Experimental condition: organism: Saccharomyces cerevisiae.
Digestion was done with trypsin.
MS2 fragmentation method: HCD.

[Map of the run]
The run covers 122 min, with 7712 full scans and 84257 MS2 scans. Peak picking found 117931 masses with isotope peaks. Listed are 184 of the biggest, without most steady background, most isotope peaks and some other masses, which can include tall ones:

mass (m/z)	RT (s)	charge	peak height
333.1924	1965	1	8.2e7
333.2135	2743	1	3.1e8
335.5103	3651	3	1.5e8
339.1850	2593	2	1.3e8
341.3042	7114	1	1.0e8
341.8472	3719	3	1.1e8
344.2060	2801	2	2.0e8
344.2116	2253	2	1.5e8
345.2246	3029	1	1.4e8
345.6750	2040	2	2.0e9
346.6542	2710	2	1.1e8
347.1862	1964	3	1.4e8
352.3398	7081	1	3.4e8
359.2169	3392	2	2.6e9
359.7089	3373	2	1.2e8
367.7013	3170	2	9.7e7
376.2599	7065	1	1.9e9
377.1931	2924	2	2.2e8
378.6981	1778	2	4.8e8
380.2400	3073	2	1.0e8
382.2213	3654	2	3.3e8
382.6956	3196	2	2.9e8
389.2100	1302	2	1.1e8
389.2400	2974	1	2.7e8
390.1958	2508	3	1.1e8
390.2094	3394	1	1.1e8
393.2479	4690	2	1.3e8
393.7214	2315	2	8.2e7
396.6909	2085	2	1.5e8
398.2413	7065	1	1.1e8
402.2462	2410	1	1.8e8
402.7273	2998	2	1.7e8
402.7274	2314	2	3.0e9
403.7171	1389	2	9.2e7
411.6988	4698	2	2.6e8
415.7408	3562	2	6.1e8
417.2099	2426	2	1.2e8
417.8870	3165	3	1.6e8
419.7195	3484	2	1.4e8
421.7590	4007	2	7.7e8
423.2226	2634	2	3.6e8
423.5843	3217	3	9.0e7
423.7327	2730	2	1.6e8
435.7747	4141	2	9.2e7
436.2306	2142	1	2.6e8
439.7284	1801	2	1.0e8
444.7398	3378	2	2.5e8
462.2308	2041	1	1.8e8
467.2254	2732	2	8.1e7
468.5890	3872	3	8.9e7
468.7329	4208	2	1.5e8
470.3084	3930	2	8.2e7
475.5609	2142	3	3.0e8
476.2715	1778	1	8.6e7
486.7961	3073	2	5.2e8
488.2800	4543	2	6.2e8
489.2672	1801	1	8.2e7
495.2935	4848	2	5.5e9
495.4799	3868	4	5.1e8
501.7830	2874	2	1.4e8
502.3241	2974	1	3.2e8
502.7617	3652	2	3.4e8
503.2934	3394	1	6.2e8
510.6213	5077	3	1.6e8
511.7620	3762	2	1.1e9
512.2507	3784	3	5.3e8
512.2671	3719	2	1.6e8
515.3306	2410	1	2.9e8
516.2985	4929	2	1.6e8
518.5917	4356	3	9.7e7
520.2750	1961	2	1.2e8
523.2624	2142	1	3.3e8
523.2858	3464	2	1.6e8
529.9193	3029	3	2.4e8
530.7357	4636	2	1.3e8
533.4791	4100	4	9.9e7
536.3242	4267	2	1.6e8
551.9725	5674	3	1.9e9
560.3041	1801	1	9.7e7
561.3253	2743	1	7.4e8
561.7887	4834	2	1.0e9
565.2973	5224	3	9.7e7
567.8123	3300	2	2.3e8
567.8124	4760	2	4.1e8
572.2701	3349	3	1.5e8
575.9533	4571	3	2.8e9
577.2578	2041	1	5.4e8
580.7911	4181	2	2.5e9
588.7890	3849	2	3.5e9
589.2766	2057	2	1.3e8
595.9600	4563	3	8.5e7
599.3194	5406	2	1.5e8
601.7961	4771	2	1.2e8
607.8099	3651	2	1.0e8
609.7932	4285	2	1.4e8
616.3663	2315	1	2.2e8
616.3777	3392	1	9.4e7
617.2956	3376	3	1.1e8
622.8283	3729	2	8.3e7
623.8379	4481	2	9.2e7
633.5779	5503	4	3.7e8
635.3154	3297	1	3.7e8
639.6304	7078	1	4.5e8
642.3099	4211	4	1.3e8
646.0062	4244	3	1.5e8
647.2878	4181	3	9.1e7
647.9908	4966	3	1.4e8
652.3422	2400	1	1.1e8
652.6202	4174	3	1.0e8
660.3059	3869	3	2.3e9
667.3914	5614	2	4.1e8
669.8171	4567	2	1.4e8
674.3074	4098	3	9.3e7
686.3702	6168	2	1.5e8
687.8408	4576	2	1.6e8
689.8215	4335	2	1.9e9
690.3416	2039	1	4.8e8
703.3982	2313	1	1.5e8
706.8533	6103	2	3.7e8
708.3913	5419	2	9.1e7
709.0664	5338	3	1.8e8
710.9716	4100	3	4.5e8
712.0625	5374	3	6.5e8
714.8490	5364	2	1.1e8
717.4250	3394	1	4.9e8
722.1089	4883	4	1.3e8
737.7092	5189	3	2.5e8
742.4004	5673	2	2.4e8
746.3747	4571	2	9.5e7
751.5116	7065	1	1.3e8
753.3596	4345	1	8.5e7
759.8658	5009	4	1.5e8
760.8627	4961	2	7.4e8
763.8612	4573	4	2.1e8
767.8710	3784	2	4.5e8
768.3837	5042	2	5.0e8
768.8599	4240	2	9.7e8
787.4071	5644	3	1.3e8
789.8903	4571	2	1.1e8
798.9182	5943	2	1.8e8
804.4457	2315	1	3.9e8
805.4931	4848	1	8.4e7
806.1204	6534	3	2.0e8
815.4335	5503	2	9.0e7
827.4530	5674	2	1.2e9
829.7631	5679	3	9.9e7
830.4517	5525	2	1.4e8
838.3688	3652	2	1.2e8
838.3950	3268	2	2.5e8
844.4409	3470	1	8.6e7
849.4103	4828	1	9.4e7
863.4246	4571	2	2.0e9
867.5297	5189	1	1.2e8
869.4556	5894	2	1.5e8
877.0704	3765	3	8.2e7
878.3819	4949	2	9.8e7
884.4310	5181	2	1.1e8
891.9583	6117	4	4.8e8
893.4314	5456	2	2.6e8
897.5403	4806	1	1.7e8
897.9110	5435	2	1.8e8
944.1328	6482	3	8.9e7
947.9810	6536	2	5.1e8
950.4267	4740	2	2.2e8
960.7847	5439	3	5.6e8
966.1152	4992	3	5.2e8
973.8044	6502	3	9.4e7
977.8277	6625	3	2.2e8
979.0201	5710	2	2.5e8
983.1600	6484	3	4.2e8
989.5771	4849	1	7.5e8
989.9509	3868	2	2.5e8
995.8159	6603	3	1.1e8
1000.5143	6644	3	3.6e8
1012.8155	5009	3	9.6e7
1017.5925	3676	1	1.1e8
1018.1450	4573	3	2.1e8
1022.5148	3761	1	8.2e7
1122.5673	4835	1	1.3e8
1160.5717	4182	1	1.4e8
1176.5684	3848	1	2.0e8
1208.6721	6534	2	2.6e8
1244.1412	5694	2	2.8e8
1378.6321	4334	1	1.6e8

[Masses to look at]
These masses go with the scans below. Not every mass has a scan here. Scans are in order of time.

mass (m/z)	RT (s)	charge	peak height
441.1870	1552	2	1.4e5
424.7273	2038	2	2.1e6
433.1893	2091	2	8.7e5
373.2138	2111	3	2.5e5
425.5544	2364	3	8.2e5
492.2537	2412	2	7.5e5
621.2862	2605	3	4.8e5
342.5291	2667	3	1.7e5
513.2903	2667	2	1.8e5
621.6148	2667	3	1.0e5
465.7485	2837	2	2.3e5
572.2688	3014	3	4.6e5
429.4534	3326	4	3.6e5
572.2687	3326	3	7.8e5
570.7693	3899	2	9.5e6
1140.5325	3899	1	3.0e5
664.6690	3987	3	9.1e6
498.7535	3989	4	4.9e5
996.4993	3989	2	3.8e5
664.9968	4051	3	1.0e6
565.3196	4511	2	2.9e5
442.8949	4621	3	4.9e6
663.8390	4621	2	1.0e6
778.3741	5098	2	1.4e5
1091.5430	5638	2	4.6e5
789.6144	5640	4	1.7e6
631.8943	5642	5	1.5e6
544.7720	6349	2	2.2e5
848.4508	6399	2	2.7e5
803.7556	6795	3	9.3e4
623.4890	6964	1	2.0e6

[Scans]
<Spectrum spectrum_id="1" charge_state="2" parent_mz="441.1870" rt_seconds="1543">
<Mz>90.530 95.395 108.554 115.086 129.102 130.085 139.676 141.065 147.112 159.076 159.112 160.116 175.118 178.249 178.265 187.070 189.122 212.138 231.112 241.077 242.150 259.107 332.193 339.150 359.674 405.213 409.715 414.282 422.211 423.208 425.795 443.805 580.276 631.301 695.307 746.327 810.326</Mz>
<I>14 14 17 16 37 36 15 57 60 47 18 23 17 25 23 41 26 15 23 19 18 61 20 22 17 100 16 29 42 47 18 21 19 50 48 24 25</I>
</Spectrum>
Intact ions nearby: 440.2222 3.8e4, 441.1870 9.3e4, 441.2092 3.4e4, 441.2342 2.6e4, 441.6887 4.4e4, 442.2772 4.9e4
Peak annotations:
- 147.112: y1 +K
- 332.193: y3 +NA
- 580.276: y5 +TM(+15.99)
- 695.307: y6 +D
- 810.326: y7 +D
- 187.070: b2 +AD
- 129.102: y1-H2O
- 130.085: y1-NH3
- 631.301: y6-CH4SO
- 339.150: y6-H2O(2+)
- 746.327: y7-CH4SO
- 159.076: a2
Rank 1: ADDTM(+15.99)NAK
Assignment confidence: very high

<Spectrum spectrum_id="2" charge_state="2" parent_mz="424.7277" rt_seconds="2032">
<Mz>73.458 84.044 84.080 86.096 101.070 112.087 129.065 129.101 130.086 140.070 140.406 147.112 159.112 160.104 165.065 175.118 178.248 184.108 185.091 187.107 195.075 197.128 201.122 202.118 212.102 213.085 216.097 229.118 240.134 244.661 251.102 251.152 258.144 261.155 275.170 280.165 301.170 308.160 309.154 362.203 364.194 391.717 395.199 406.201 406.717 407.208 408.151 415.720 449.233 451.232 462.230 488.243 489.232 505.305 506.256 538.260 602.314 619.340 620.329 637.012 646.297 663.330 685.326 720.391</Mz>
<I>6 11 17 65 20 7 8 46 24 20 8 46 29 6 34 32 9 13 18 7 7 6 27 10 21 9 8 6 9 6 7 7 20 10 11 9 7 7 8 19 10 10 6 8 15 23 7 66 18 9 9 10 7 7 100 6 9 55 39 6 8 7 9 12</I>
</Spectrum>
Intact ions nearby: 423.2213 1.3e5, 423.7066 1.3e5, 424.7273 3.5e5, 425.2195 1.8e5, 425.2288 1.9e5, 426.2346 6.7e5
Peak annotations:
- 147.112: y1 +K
- 275.170: y2 +Q
- 362.203: y3 +S
- 449.233: y4 +S
- 506.256: y5 +G
- 619.340: y6 +L
- 720.391: y7 +T
- 129.101: y1-H2O
- 130.086: y1-NH3
- 258.144: y2-NH3
- 488.243: y5-H2O
- 489.232: y5-NH3
- 602.314: y6-NH3
- 301.170: y6-H2O(2+)
- 212.102: b2-H2O
- 213.085: b2-NH3
- 685.326: b7-NH3
- 101.070: a1
- 202.118: a2
- 415.720: precursor-H2O(2+)
- 216.097: int. SQ
- 84.044: imm. Q-NH3
- 84.080: imm. K-NH3
- 86.096: imm. L/I
Rank 1: QTLGSSQK
Assignment confidence: very high

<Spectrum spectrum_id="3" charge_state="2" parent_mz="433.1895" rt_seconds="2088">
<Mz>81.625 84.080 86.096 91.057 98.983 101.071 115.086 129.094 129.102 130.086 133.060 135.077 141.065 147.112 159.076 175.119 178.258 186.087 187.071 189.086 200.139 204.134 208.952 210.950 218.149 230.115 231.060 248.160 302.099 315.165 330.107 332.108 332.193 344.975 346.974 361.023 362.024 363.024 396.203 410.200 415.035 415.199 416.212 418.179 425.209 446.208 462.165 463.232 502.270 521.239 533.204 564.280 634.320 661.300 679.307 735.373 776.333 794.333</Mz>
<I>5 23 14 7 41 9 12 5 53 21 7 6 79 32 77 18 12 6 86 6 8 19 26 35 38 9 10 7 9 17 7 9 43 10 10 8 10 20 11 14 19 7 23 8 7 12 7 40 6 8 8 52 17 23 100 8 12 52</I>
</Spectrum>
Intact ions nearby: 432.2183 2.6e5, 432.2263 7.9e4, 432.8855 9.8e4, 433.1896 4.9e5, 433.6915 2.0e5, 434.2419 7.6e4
Against scan 1, the neutral mass is about 16.00 Da lighter. Shared peaks include scan 1's b2, y1 and y3. Shifted by that mass: that scan's y5 to 564.280, y6 to 679.307, y7 to 794.333.
Peak annotations:
- 147.112: y1 +K
- 218.149: y2 +A
- 332.193: y3 +N
- 463.232: y4 +M
- 564.280: y5 +T
- 679.307: y6 +D
- 794.333: y7 +D
- 187.071: b2 +AD
- 302.099: b3 +D
- 129.102: y1-H2O
- 130.086: y1-NH3
- 200.139: y2-H2O
- 315.165: y3-NH3
- 446.208: y4-NH3
- 661.300: y6-H2O
- 159.076: a2
- 186.087: int. NA
- 231.060: int. DD
- 332.108: int. DDT
- 462.165: int. DTMN
- 84.080: imm. K-NH3
Rank 1: ADDTMNAK
Assignment confidence: very high

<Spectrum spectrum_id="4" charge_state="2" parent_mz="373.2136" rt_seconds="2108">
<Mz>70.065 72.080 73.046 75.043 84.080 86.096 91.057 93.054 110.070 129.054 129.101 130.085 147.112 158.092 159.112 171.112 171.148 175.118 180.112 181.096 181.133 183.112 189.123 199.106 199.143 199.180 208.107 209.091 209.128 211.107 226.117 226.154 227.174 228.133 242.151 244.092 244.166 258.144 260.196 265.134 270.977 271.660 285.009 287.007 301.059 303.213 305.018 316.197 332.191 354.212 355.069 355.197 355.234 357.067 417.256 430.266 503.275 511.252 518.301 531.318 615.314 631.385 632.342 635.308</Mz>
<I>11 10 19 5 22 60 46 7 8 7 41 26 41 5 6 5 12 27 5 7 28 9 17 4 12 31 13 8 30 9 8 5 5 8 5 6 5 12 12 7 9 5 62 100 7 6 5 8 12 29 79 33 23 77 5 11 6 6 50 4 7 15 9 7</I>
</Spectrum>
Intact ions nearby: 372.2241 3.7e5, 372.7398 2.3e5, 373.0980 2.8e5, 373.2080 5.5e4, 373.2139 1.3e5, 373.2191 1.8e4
Peak annotations:
- 147.112: y1 +K
- 332.191: y3 +GQ
- 228.133: b2 +LN
- 129.101: y1-H2O
- 130.085: y1-NH3
- 258.144: y2-NH3
- 211.107: b2-NH3
- 72.080: imm. V
- 84.080: imm. K-NH3
- 86.096: imm. L/I
Rank 1: LNSVGQK
Assignment confidence: very low

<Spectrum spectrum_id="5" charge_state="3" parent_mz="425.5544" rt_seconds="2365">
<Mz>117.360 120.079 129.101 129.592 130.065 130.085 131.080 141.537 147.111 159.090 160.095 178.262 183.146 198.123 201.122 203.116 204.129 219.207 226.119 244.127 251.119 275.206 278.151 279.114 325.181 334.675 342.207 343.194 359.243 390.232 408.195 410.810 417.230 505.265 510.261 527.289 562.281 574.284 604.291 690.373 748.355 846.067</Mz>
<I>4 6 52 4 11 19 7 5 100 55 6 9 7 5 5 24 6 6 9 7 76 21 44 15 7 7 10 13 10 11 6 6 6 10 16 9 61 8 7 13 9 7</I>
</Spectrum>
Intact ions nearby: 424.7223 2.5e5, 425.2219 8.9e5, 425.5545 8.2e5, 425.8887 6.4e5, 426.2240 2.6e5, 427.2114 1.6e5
Peak annotations:
- 147.111: y1 +K
- 275.206: y2 +K
- 390.232: y3 +D
- 505.265: y4 +D
- 562.281: y5 +G
- 748.355: y6 +W
- 342.207: b3 +KVN
- 527.289: b5 +QG
- 129.101: y1-H2O
- 130.085: y1-NH3
- 129.592: y2-NH3(2+)
- 244.127: y4-H2O(2+)
- 325.181: b3-NH3
- 510.261: b5-NH3
- 159.090: imm. W
- 160.095: imm. W 13C
Rank 1: KVNQGWGDDKK
Assignment confidence: very high

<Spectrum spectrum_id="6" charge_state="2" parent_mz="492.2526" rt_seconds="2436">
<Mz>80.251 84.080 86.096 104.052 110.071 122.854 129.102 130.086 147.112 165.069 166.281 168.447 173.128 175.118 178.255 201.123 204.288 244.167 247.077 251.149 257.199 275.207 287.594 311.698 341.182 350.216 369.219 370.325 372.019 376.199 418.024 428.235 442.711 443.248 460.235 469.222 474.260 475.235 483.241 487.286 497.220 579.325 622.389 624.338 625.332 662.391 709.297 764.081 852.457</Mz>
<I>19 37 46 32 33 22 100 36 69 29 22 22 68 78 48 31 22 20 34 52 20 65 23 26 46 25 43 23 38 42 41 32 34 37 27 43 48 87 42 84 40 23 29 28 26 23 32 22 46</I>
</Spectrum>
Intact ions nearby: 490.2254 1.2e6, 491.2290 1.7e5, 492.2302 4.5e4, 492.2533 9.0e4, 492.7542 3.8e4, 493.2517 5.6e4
Peak annotations:
- 147.112: y1 +K
- 275.207: y2 +K
- 487.286: y4 +PD
- 369.219: y6(2+) +LH
- 852.457: y7 +D
- 247.077: b2 +MD
- 497.220: b4 +LH
- 709.297: b6 +PD
- 129.102: y1-H2O
- 130.086: y1-NH3
- 257.199: y2-H2O
- 469.222: a4
- 341.182: int. PDK
- 84.080: imm. K-NH3
- 86.096: imm. L/I
- 104.052: imm. M
- 110.071: imm. H
Rank 1: MDLHPDKK
Assignment confidence: very high

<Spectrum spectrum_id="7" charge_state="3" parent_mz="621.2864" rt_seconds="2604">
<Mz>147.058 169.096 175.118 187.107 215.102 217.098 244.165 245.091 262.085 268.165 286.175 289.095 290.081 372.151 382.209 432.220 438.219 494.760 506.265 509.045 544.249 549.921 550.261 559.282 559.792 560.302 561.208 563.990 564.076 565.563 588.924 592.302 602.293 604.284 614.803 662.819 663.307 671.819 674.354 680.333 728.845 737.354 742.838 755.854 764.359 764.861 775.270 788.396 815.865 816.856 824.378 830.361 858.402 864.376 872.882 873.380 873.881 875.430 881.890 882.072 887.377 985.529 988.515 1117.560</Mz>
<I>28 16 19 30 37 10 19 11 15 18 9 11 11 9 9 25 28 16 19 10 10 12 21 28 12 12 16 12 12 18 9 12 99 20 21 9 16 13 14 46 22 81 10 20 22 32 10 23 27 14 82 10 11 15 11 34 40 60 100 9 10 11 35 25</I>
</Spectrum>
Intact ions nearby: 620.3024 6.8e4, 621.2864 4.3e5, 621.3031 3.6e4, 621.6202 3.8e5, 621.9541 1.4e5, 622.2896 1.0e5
Peak annotations:
- 175.118: y1 +R
- 432.220: y3 +QE
- 674.354: y5 +NK
- 788.396: y6 +N
- 875.430: y7 +S
- 438.219: y7(2+)
- 988.515: y8 +L
- 494.760: y8(2+)
- 1117.560: y9 +E
- 559.282: y9(2+)
- 680.333: y11(2+) +NQ
- 737.354: y12(2+) +N
- 824.378: y13(2+) +C[+71.0371]
- 549.921: y13(3+)
- 881.890: y14(2+) +D
- 215.102: b2 +VD
- 858.402: y7-NH3
- 614.803: y10-NH3(2+)
- 671.819: y11-NH3(2+)
- 728.845: y12-NH3(2+)
- 815.865: y13-NH3(2+)
- 872.882: y14-H2O(2+)
- 873.380: y14-NH3(2+)
- 187.107: a2
- 262.085: int. DC[+71.0371]-CO
- 289.095: int. C[+71.0371]N
- 290.081: int. DC[+71.0371]
- 372.151: int. NQE
- 873.881: y14-NH3(2+) 13C
Rank 1: VDC[+71.0371]NNQELSNNKQER
Assignment confidence: high

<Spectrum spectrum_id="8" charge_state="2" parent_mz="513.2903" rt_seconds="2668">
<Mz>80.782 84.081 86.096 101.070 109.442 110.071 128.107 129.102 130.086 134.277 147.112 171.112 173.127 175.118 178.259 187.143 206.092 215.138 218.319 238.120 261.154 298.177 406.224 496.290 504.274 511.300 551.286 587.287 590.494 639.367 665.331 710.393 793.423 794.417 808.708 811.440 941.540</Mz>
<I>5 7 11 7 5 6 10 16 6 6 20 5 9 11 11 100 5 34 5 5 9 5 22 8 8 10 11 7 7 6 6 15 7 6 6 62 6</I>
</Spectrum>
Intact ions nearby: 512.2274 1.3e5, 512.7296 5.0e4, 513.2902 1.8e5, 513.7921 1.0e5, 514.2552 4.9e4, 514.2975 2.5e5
Peak annotations:
- 147.112: y1 +K
- 261.154: y2 +N
- 511.300: y4 +HL
- 710.393: y6 +AQ
- 811.440: y7 +T
- 406.224: y7(2+)
- 215.138: b2 +TL
- 129.102: y1-H2O
- 130.086: y1-NH3
- 793.423: y7-H2O
- 794.417: y7-NH3
- 298.177: b3-H2O
- 187.143: a2
- 84.081: imm. K-NH3
- 86.096: imm. L/I
- 101.070: imm. Q
- 110.071: imm. H
Rank 1: TLTAQHLNK
Assignment confidence: very high

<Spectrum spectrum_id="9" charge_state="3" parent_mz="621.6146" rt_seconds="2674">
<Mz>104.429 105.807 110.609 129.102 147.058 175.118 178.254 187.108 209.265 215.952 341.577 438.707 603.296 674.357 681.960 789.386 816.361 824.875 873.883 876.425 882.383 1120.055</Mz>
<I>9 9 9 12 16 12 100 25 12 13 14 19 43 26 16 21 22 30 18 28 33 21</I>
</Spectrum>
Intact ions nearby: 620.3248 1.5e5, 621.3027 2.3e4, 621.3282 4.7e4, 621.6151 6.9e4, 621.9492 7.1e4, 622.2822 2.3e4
Relative to scan 7, the neutral mass is about 0.98 Da heavier. Recurring here: scan 7's y1 and y5. Moved by the same mass, divided by the ion's charge: scan 7's y6 to 789.386, y7 to 876.425, y7(2+) to 438.707, y13(2+) to 824.875, y14(2+) to 882.383.
Peak annotations:
- 175.118: y1 +R
- 674.357: y5
- 789.386: y6 +N[+0.9840]
- 876.425: y7 +S
- 438.707: y7(2+)
- 824.875: y13(2+)
- 882.383: y14(2+) +D
- 816.361: y13-NH3(2+)
- 873.883: y14-NH3(2+)
- 187.108: a2
Rank 1: VDC[+71.0371]NNQELSN[+0.9840]NKQER
Assignment confidence: high

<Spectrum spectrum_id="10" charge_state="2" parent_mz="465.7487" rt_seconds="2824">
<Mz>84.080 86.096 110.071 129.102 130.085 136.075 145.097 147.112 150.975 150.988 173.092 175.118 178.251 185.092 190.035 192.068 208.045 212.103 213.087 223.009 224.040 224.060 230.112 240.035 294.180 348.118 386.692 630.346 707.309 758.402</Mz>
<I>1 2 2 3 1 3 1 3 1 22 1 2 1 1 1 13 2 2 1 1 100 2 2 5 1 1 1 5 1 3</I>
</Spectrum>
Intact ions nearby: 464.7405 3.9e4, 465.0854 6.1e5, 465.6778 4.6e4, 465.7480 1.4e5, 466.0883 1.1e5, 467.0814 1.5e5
Peak annotations:
- 147.112: y1 +K
- 630.346: y6
- 758.402: y8 +GA
- 173.092: b2 +AT
- 230.112: b3 +G
- 129.102: y1-H2O
- 130.085: y1-NH3
- 212.103: b3-H2O
- 145.097: a2
- 84.080: imm. K-NH3
- 86.096: imm. L/I
Rank 1: ATGAPLDASK
Assignment confidence: moderate

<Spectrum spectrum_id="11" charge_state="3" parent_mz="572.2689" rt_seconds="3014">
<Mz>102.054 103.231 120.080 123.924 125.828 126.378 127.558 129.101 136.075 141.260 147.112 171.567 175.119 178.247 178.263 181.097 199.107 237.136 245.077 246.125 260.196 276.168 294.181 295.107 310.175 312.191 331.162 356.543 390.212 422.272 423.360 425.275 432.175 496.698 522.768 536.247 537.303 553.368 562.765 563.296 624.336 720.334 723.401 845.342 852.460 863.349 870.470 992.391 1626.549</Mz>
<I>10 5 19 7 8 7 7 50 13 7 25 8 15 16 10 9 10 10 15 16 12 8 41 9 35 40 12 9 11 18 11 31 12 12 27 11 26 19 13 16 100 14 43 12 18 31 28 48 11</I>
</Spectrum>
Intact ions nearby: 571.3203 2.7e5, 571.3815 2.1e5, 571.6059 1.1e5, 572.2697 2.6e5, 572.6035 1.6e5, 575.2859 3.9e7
Peak annotations:
- 147.112: y1 +K
- 294.181: y2 +F
- 422.272: y3 +K
- 537.303: y4 +D
- 624.336: y5 +S
- 723.401: y6 +V
- 276.168: b2 +FK
- 390.212: b3 +N
- 863.349: b7
- 432.175: b7(2+)
- 992.391: b8 +E
- 496.698: b8(2+)
- 129.101: y1-H2O
- 845.342: b7-H2O
- 245.077: int. ED
- 331.162: int. SDK
- 102.054: imm. E
- 120.080: imm. F
Rank 1: FKNEDNDEVSDKFK
Assignment confidence: very high

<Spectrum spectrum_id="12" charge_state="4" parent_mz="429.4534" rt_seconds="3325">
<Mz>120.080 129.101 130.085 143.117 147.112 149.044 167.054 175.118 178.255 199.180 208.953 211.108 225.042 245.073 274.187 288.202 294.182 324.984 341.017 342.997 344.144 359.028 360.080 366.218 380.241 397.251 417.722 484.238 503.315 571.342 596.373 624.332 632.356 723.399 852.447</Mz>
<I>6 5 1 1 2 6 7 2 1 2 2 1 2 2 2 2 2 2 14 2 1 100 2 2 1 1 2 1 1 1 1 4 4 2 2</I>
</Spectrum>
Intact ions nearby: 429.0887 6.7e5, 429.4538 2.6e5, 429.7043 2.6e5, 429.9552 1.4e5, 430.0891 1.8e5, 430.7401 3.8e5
Same neutral mass as scan 11, in a different charge state, but 5 min later. The peaks in common include that scan's y1, y2, y5 and y6.
Peak annotations:
- 147.112: y1 +K
- 294.182: y2 +F
- 624.332: y5 +SDK
- 723.399: y6 +V
- 852.447: y7 +E
- 484.238: y8(2+) +D
- 129.101: y1-H2O
- 130.085: y1-NH3
- 417.722: y7-H2O(2+)
- 120.080: imm. F
Rank 1: FKNEDNDEVSDKFK
Assignment confidence: high

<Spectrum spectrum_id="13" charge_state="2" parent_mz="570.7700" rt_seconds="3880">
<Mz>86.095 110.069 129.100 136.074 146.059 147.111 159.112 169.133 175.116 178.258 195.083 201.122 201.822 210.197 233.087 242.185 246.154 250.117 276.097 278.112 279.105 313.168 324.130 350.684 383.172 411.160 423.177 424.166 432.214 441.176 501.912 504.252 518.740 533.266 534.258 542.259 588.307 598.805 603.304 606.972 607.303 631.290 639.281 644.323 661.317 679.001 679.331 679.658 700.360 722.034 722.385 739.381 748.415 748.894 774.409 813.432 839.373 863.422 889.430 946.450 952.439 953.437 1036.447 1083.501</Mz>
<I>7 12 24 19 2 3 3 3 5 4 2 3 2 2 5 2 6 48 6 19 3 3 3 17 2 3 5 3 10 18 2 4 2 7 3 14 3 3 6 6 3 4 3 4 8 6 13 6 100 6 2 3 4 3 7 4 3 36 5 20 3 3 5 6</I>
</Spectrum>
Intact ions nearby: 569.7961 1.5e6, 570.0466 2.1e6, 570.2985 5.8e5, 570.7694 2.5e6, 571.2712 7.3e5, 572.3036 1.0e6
Peak annotations:
- 175.116: y1 +R
- 246.154: y2 +A
- 603.304: y5 +VEE
- 700.360: y6 +P
- 350.684: y6(2+)
- 863.422: y7 +Y
- 432.214: y7(2+)
- 278.112: b2 +NY
- 441.176: b3 +Y
- 250.117: a2
- 136.074: imm. Y
Rank 1: NYYPVEEAR
Assignment confidence: very high
Further peaks fit a co-eluting peptide: LKSEGHEVSILHGDLQTQER/4 at m/z 569.80, with b2 242.185, y4 533.266, y5 661.317, y6 774.409, y7 889.430, y8 946.450

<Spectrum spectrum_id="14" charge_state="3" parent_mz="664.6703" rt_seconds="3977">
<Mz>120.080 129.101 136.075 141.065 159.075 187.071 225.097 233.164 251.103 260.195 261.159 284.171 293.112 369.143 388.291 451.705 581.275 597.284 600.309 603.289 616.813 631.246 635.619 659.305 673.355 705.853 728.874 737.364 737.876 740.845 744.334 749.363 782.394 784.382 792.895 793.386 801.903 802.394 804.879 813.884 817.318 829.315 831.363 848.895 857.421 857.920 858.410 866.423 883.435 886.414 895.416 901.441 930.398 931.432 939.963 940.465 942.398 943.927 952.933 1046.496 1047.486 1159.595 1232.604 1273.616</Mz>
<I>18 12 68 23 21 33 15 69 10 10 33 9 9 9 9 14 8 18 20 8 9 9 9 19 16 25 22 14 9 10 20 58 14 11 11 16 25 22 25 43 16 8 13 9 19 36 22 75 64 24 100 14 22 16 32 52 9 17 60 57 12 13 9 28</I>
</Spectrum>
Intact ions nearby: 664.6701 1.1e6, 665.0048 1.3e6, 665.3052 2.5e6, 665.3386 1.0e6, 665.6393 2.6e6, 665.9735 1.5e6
Peak annotations:
- 260.195: y2 +LK
- 388.291: y3 +K
- 1232.604: y10
- 616.813: y10(2+)
- 673.355: y11(2+) +L
- 801.903: y13(2+) +EQ
- 866.423: y14(2+) +E
- 939.963: y15(2+) +F
- 261.159: b2 +LF
- 129.101: y1-H2O
- 858.410: y7-NH3
- 728.874: y12-NH3(2+)
- 792.895: y13-H2O(2+)
- 793.386: y13-NH3(2+)
- 857.920: y14-NH3(2+)
- 931.432: y15-NH3(2+)
- 857.421: b7-H2O
- 233.164: a2
- 120.080: imm. F
- 940.465: y15(2+) 13C
Rank 1: LFEEQLDKNNEDEKLK
Assignment confidence: high

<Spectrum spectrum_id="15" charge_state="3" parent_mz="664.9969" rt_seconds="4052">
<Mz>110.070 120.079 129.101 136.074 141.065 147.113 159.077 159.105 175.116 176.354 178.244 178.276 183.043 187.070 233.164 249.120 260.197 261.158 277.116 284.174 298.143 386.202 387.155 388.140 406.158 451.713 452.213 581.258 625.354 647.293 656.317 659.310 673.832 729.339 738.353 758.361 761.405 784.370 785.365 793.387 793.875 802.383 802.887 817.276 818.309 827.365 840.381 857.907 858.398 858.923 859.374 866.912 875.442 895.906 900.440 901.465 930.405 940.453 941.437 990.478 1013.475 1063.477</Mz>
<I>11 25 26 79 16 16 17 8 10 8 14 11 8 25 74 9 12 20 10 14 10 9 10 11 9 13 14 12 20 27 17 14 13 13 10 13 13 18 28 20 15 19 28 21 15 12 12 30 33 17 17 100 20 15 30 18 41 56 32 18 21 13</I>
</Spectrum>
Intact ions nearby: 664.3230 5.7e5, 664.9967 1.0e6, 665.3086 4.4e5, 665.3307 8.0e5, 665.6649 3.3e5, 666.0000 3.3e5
Against scan 14, this peptide measures about 0.98 Da heavier. The peaks in common include that scan's b2 and y2. Shifted by that mass, divided by the ion's charge: scan 14's y11(2+) to 673.832, y13(2+) to 802.383, y14(2+) to 866.912, y15(2+) to 940.453.
Peak annotations:
- 147.113: y1 +K
- 260.197: y2 +L
- 761.405: y6
- 875.442: y7 +N
- 990.478: y8 +N(+0.98)
- 673.832: y11(2+) +LDK
- 802.383: y13(2+) +EQ
- 866.912: y14(2+) +E
- 940.453: y15(2+) +F
- 261.158: b2 +LF
- 647.293: b5 +EEQ
- 129.101: y1-H2O
- 793.387: y13-H2O(2+)
- 793.875: y13-NH3(2+)
- 857.907: y14-H2O(2+)
- 858.398: b7-NH3
- 233.164: a2
- 659.310: precursor-NH3(3+)
- 277.116: int. FE
- 406.158: int. FEE
- 120.079: imm. F
- 802.887: y13(2+) 13C
Rank 1: LFEEQLDKN(+0.98)NEDEKLK
Assignment confidence: high
Competing matches: LFEEQLDKNN(+0.98)EDEKLK [very low]

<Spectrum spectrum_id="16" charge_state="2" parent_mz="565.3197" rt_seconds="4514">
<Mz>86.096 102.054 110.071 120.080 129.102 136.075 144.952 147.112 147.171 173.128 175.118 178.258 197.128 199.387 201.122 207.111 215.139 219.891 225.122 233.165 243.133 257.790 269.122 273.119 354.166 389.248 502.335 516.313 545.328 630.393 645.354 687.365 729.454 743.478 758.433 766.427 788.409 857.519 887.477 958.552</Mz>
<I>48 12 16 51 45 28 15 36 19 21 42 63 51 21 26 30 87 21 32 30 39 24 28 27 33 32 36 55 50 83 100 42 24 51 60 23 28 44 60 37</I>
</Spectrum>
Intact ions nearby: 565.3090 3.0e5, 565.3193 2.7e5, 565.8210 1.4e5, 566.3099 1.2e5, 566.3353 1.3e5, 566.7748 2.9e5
Peak annotations:
- 175.118: y1 +R
- 389.248: y3 +TL
- 502.335: y4 +I
- 630.393: y5 +Q
- 743.478: y6 +L
- 857.519: y7 +N
- 958.552: y8 +T
- 273.119: b3 +GNT
- 86.096: imm. L/I
Rank 1: GNTNLQITLR
Assignment confidence: very high

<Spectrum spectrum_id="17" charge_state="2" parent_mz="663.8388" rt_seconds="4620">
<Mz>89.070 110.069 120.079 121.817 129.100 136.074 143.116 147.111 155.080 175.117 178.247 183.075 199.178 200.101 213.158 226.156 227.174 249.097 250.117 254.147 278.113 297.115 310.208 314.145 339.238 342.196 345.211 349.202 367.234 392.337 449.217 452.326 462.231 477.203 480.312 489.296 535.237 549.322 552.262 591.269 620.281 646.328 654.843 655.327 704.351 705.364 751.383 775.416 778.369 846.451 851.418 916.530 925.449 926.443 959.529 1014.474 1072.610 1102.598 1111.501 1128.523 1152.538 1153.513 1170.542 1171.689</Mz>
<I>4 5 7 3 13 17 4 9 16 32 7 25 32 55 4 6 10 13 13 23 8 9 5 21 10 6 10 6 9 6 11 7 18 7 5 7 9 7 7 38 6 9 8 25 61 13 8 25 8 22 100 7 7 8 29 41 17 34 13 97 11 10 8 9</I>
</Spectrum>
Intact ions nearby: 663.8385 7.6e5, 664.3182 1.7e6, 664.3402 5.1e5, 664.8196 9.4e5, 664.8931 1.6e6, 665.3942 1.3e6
Peak annotations:
- 175.117: y1 +R
- 549.322: y4 +FLN
- 775.416: y6 +PE
- 249.097: b2 +(-17.03)-QH
- 552.262: b4 +FR
- 778.369: b6 +PE
- 925.449: b7 +F
- 1152.538: b9 +LN
- 535.237: b4-NH3
- 654.843: precursor-H2O(2+)
- 655.327: precursor-NH3(2+)
- 110.069: imm. H
- 120.079: imm. F
Rank 1: (-17.03)-QHFRPEFLNR
Assignment confidence: very high

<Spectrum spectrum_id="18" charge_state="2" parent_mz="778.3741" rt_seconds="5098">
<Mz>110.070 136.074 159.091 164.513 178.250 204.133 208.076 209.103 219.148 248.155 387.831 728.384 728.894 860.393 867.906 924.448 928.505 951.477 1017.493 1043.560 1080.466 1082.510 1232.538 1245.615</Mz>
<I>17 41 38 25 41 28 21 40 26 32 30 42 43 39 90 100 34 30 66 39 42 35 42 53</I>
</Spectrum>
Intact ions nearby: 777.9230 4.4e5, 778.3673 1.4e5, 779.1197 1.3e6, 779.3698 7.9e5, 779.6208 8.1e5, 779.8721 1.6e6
Peak annotations: no ion series assigned
Rank 1: unidentified

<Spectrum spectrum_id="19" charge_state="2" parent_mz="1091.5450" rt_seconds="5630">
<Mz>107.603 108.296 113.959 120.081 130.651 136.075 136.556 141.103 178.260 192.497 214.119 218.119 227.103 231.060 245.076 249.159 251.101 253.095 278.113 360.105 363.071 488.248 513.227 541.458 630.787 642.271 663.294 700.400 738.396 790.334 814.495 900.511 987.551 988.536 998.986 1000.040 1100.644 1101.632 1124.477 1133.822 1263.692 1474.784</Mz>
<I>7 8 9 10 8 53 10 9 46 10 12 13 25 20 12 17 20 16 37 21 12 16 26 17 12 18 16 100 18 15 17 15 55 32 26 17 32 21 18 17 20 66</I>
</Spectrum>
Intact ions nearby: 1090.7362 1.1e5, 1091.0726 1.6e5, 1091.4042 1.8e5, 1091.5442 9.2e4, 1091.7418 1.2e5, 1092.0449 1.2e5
Peak annotations:
- 700.400: y6
- 900.511: y8 +SL
- 987.551: y9 +S
- 1100.644: y10 +I
- 1263.692: y11 +Y
- 1474.784: y13 +PN
- 278.113: b2 +YN
- 227.103: int. PE
- 488.248: int. PNYI
- 120.081: imm. F
- 136.075: imm. Y
Rank 1: YNFGPEPNYISSLPNQTLK
Assignment confidence: high

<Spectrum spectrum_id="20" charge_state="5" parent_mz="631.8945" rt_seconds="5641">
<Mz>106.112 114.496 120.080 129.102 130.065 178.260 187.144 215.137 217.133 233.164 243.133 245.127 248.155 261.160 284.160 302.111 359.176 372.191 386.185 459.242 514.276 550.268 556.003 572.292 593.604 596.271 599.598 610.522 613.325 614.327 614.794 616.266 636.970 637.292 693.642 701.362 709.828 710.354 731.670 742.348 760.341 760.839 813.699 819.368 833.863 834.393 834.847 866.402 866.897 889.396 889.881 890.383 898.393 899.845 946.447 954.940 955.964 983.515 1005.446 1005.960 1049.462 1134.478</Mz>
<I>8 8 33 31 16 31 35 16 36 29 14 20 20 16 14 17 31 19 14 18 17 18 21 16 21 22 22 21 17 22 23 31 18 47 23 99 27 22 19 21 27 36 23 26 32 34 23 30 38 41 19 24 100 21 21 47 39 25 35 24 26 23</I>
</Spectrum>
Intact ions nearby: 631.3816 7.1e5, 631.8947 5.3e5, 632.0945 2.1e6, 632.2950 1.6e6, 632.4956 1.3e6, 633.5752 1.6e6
Peak annotations:
- 1005.446: y8
- 709.828: y11(2+) +FHE
- 760.341: y12(2+) +T
- 833.863: y13(2+) +M(+15.99)
- 898.393: y14(2+) +E
- 954.940: y15(2+) +I
- 701.362: b6
- 129.102: y1-H2O
- 889.881: y14-NH3(2+)
- 386.185: int. TFH
- 120.080: imm. F
- 760.839: y12(2+) 13C
- 890.383: y14-NH3(2+) 13C
Rank 1: LKDWSAPFNSTIEM(+15.99)TFHESQEFHETK
Assignment confidence: high

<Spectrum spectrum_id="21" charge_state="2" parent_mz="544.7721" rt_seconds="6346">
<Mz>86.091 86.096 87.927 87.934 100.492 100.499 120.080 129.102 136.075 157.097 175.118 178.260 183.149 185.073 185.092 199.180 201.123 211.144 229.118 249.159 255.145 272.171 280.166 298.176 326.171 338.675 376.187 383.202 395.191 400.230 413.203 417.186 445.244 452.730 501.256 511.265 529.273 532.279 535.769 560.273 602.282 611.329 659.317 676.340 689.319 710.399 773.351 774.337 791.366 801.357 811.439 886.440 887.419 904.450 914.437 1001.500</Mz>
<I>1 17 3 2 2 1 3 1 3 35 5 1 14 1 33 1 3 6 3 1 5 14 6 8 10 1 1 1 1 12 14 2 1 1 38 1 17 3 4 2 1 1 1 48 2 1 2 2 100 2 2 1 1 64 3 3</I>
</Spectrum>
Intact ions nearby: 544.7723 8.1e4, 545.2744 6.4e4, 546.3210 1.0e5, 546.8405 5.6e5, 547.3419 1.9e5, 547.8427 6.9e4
Peak annotations:
- 175.118: y1 +R
- 529.273: y4 +PEQ
- 676.340: y5 +F
- 338.675: y5(2+)
- 791.366: y6 +D
- 904.450: y7 +I
- 452.730: y7(2+)
- 1001.500: y8 +P
- 501.256: y8(2+)
- 185.092: b2 +SP
- 298.176: b3 +I
- 413.203: b4 +D
- 560.273: b5 +F
- 511.265: y4-H2O
- 659.317: y5-NH3
- 773.351: y6-H2O
- 774.337: y6-NH3
- 886.440: y7-H2O
- 887.419: y7-NH3
- 280.166: b3-H2O
- 395.191: b4-H2O
- 157.097: a2
- 532.279: a5
- 535.769: precursor-H2O(2+)
- 183.149: int. PI-CO
- 201.123: int. ID-CO
- 211.144: int. PI
- 229.118: int. ID
- 326.171: int. PID
- 376.187: int. IDF
- 86.096: imm. L/I
- 120.080: imm. F
Rank 1: SPIDFPEQR
Assignment confidence: moderate

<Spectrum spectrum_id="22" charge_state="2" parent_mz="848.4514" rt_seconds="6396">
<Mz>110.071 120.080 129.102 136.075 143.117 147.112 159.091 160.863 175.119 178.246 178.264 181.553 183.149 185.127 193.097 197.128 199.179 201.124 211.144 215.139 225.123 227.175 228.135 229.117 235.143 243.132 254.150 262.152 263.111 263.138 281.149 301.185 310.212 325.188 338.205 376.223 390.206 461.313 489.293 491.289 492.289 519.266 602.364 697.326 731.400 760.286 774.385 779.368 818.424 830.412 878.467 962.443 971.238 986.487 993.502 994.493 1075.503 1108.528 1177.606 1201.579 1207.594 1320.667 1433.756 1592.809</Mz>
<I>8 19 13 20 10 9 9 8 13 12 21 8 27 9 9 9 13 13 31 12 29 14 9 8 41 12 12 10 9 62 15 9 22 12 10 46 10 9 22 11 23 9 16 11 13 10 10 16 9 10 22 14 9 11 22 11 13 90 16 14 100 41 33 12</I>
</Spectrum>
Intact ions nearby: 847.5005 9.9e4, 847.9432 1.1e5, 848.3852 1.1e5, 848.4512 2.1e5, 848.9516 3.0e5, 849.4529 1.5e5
Peak annotations:
- 175.119: y1 +R
- 262.152: y2 +S
- 390.206: y3 +Q
- 602.364: y5 +LV
- 731.400: y6 +E
- 878.467: y7 +F
- 993.502: y8 +D
- 1108.528: y9 +D
- 1207.594: y10 +V
- 1320.667: y11 +L
- 1433.756: y12 +L
- 263.138: b2 +YV
- 376.223: b3 +L
- 818.424: b7
- 235.143: a2
- 199.179: int. LL-CO
- 215.139: int. EL-CO
- 225.123: int. EL-H2O
- 227.175: int. LL
- 228.135: int. VQ
- 243.132: int. EL
- 120.080: imm. F
- 136.075: imm. Y
Rank 1: YVLLVDDFELVQSR
Assignment confidence: very high

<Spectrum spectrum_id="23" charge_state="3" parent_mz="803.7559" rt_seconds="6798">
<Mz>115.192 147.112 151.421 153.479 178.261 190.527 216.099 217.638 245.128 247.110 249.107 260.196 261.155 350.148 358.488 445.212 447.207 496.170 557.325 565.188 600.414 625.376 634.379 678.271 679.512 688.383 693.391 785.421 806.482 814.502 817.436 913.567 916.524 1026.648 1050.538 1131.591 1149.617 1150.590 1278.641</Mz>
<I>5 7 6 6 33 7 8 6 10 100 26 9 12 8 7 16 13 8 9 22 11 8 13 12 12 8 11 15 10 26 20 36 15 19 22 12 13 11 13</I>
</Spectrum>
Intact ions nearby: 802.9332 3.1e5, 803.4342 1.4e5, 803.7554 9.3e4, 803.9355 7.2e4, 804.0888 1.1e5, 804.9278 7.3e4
Peak annotations:
- 147.112: y1 +K
- 261.155: y2 +N
- 688.383: y6
- 817.436: y7 +E
- 916.524: y8 +V
- 1131.591: y10 +TN
- 693.391: b6
- 806.482: b7 +L
- 1050.538: b9 +ED
- 1149.617: b10 +V
- 1278.641: b11 +E
- 557.325: y5-NH3
Rank 1: IDLTHLLEDVETNVENLSINK
Assignment confidence: high

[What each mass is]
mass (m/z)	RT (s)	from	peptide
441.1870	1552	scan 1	ADDTM(+15.99)NAK
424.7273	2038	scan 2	QTLGSSQK
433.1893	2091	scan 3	ADDTMNAK
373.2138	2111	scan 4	LNSVGQK (only a guess)
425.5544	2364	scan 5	KVNQGWGDDKK
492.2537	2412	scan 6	MDLHPDKK
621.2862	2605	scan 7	VDC[+71.0371]NNQELSNNKQER
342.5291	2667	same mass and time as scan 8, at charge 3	TLTAQHLNK
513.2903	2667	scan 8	TLTAQHLNK
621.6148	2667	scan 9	VDC[+71.0371]NNQELSN[+0.9840]NKQER
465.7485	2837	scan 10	ATGAPLDASK (uncertain)
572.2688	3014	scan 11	FKNEDNDEVSDKFK
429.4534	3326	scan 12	FKNEDNDEVSDKFK
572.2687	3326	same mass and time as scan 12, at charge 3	FKNEDNDEVSDKFK
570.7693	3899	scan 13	NYYPVEEAR
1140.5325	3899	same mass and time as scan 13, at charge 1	NYYPVEEAR
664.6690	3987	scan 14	LFEEQLDKNNEDEKLK
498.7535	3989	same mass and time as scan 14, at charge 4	LFEEQLDKNNEDEKLK
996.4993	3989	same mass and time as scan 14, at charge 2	LFEEQLDKNNEDEKLK
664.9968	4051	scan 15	LFEEQLDKN(+0.98)NEDEKLK (site uncertain)
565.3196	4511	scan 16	GNTNLQITLR
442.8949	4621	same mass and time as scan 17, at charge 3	(-17.03)-QHFRPEFLNR
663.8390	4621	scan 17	(-17.03)-QHFRPEFLNR
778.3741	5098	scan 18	unlabelled
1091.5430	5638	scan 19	YNFGPEPNYISSLPNQTLK
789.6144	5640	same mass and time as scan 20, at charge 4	LKDWSAPFNSTIEM(+15.99)TFHESQEFHETK
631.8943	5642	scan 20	LKDWSAPFNSTIEM(+15.99)TFHESQEFHETK
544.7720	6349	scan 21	SPIDFPEQR (uncertain)
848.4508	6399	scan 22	YVLLVDDFELVQSR
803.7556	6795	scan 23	IDLTHLLEDVETNVENLSINK
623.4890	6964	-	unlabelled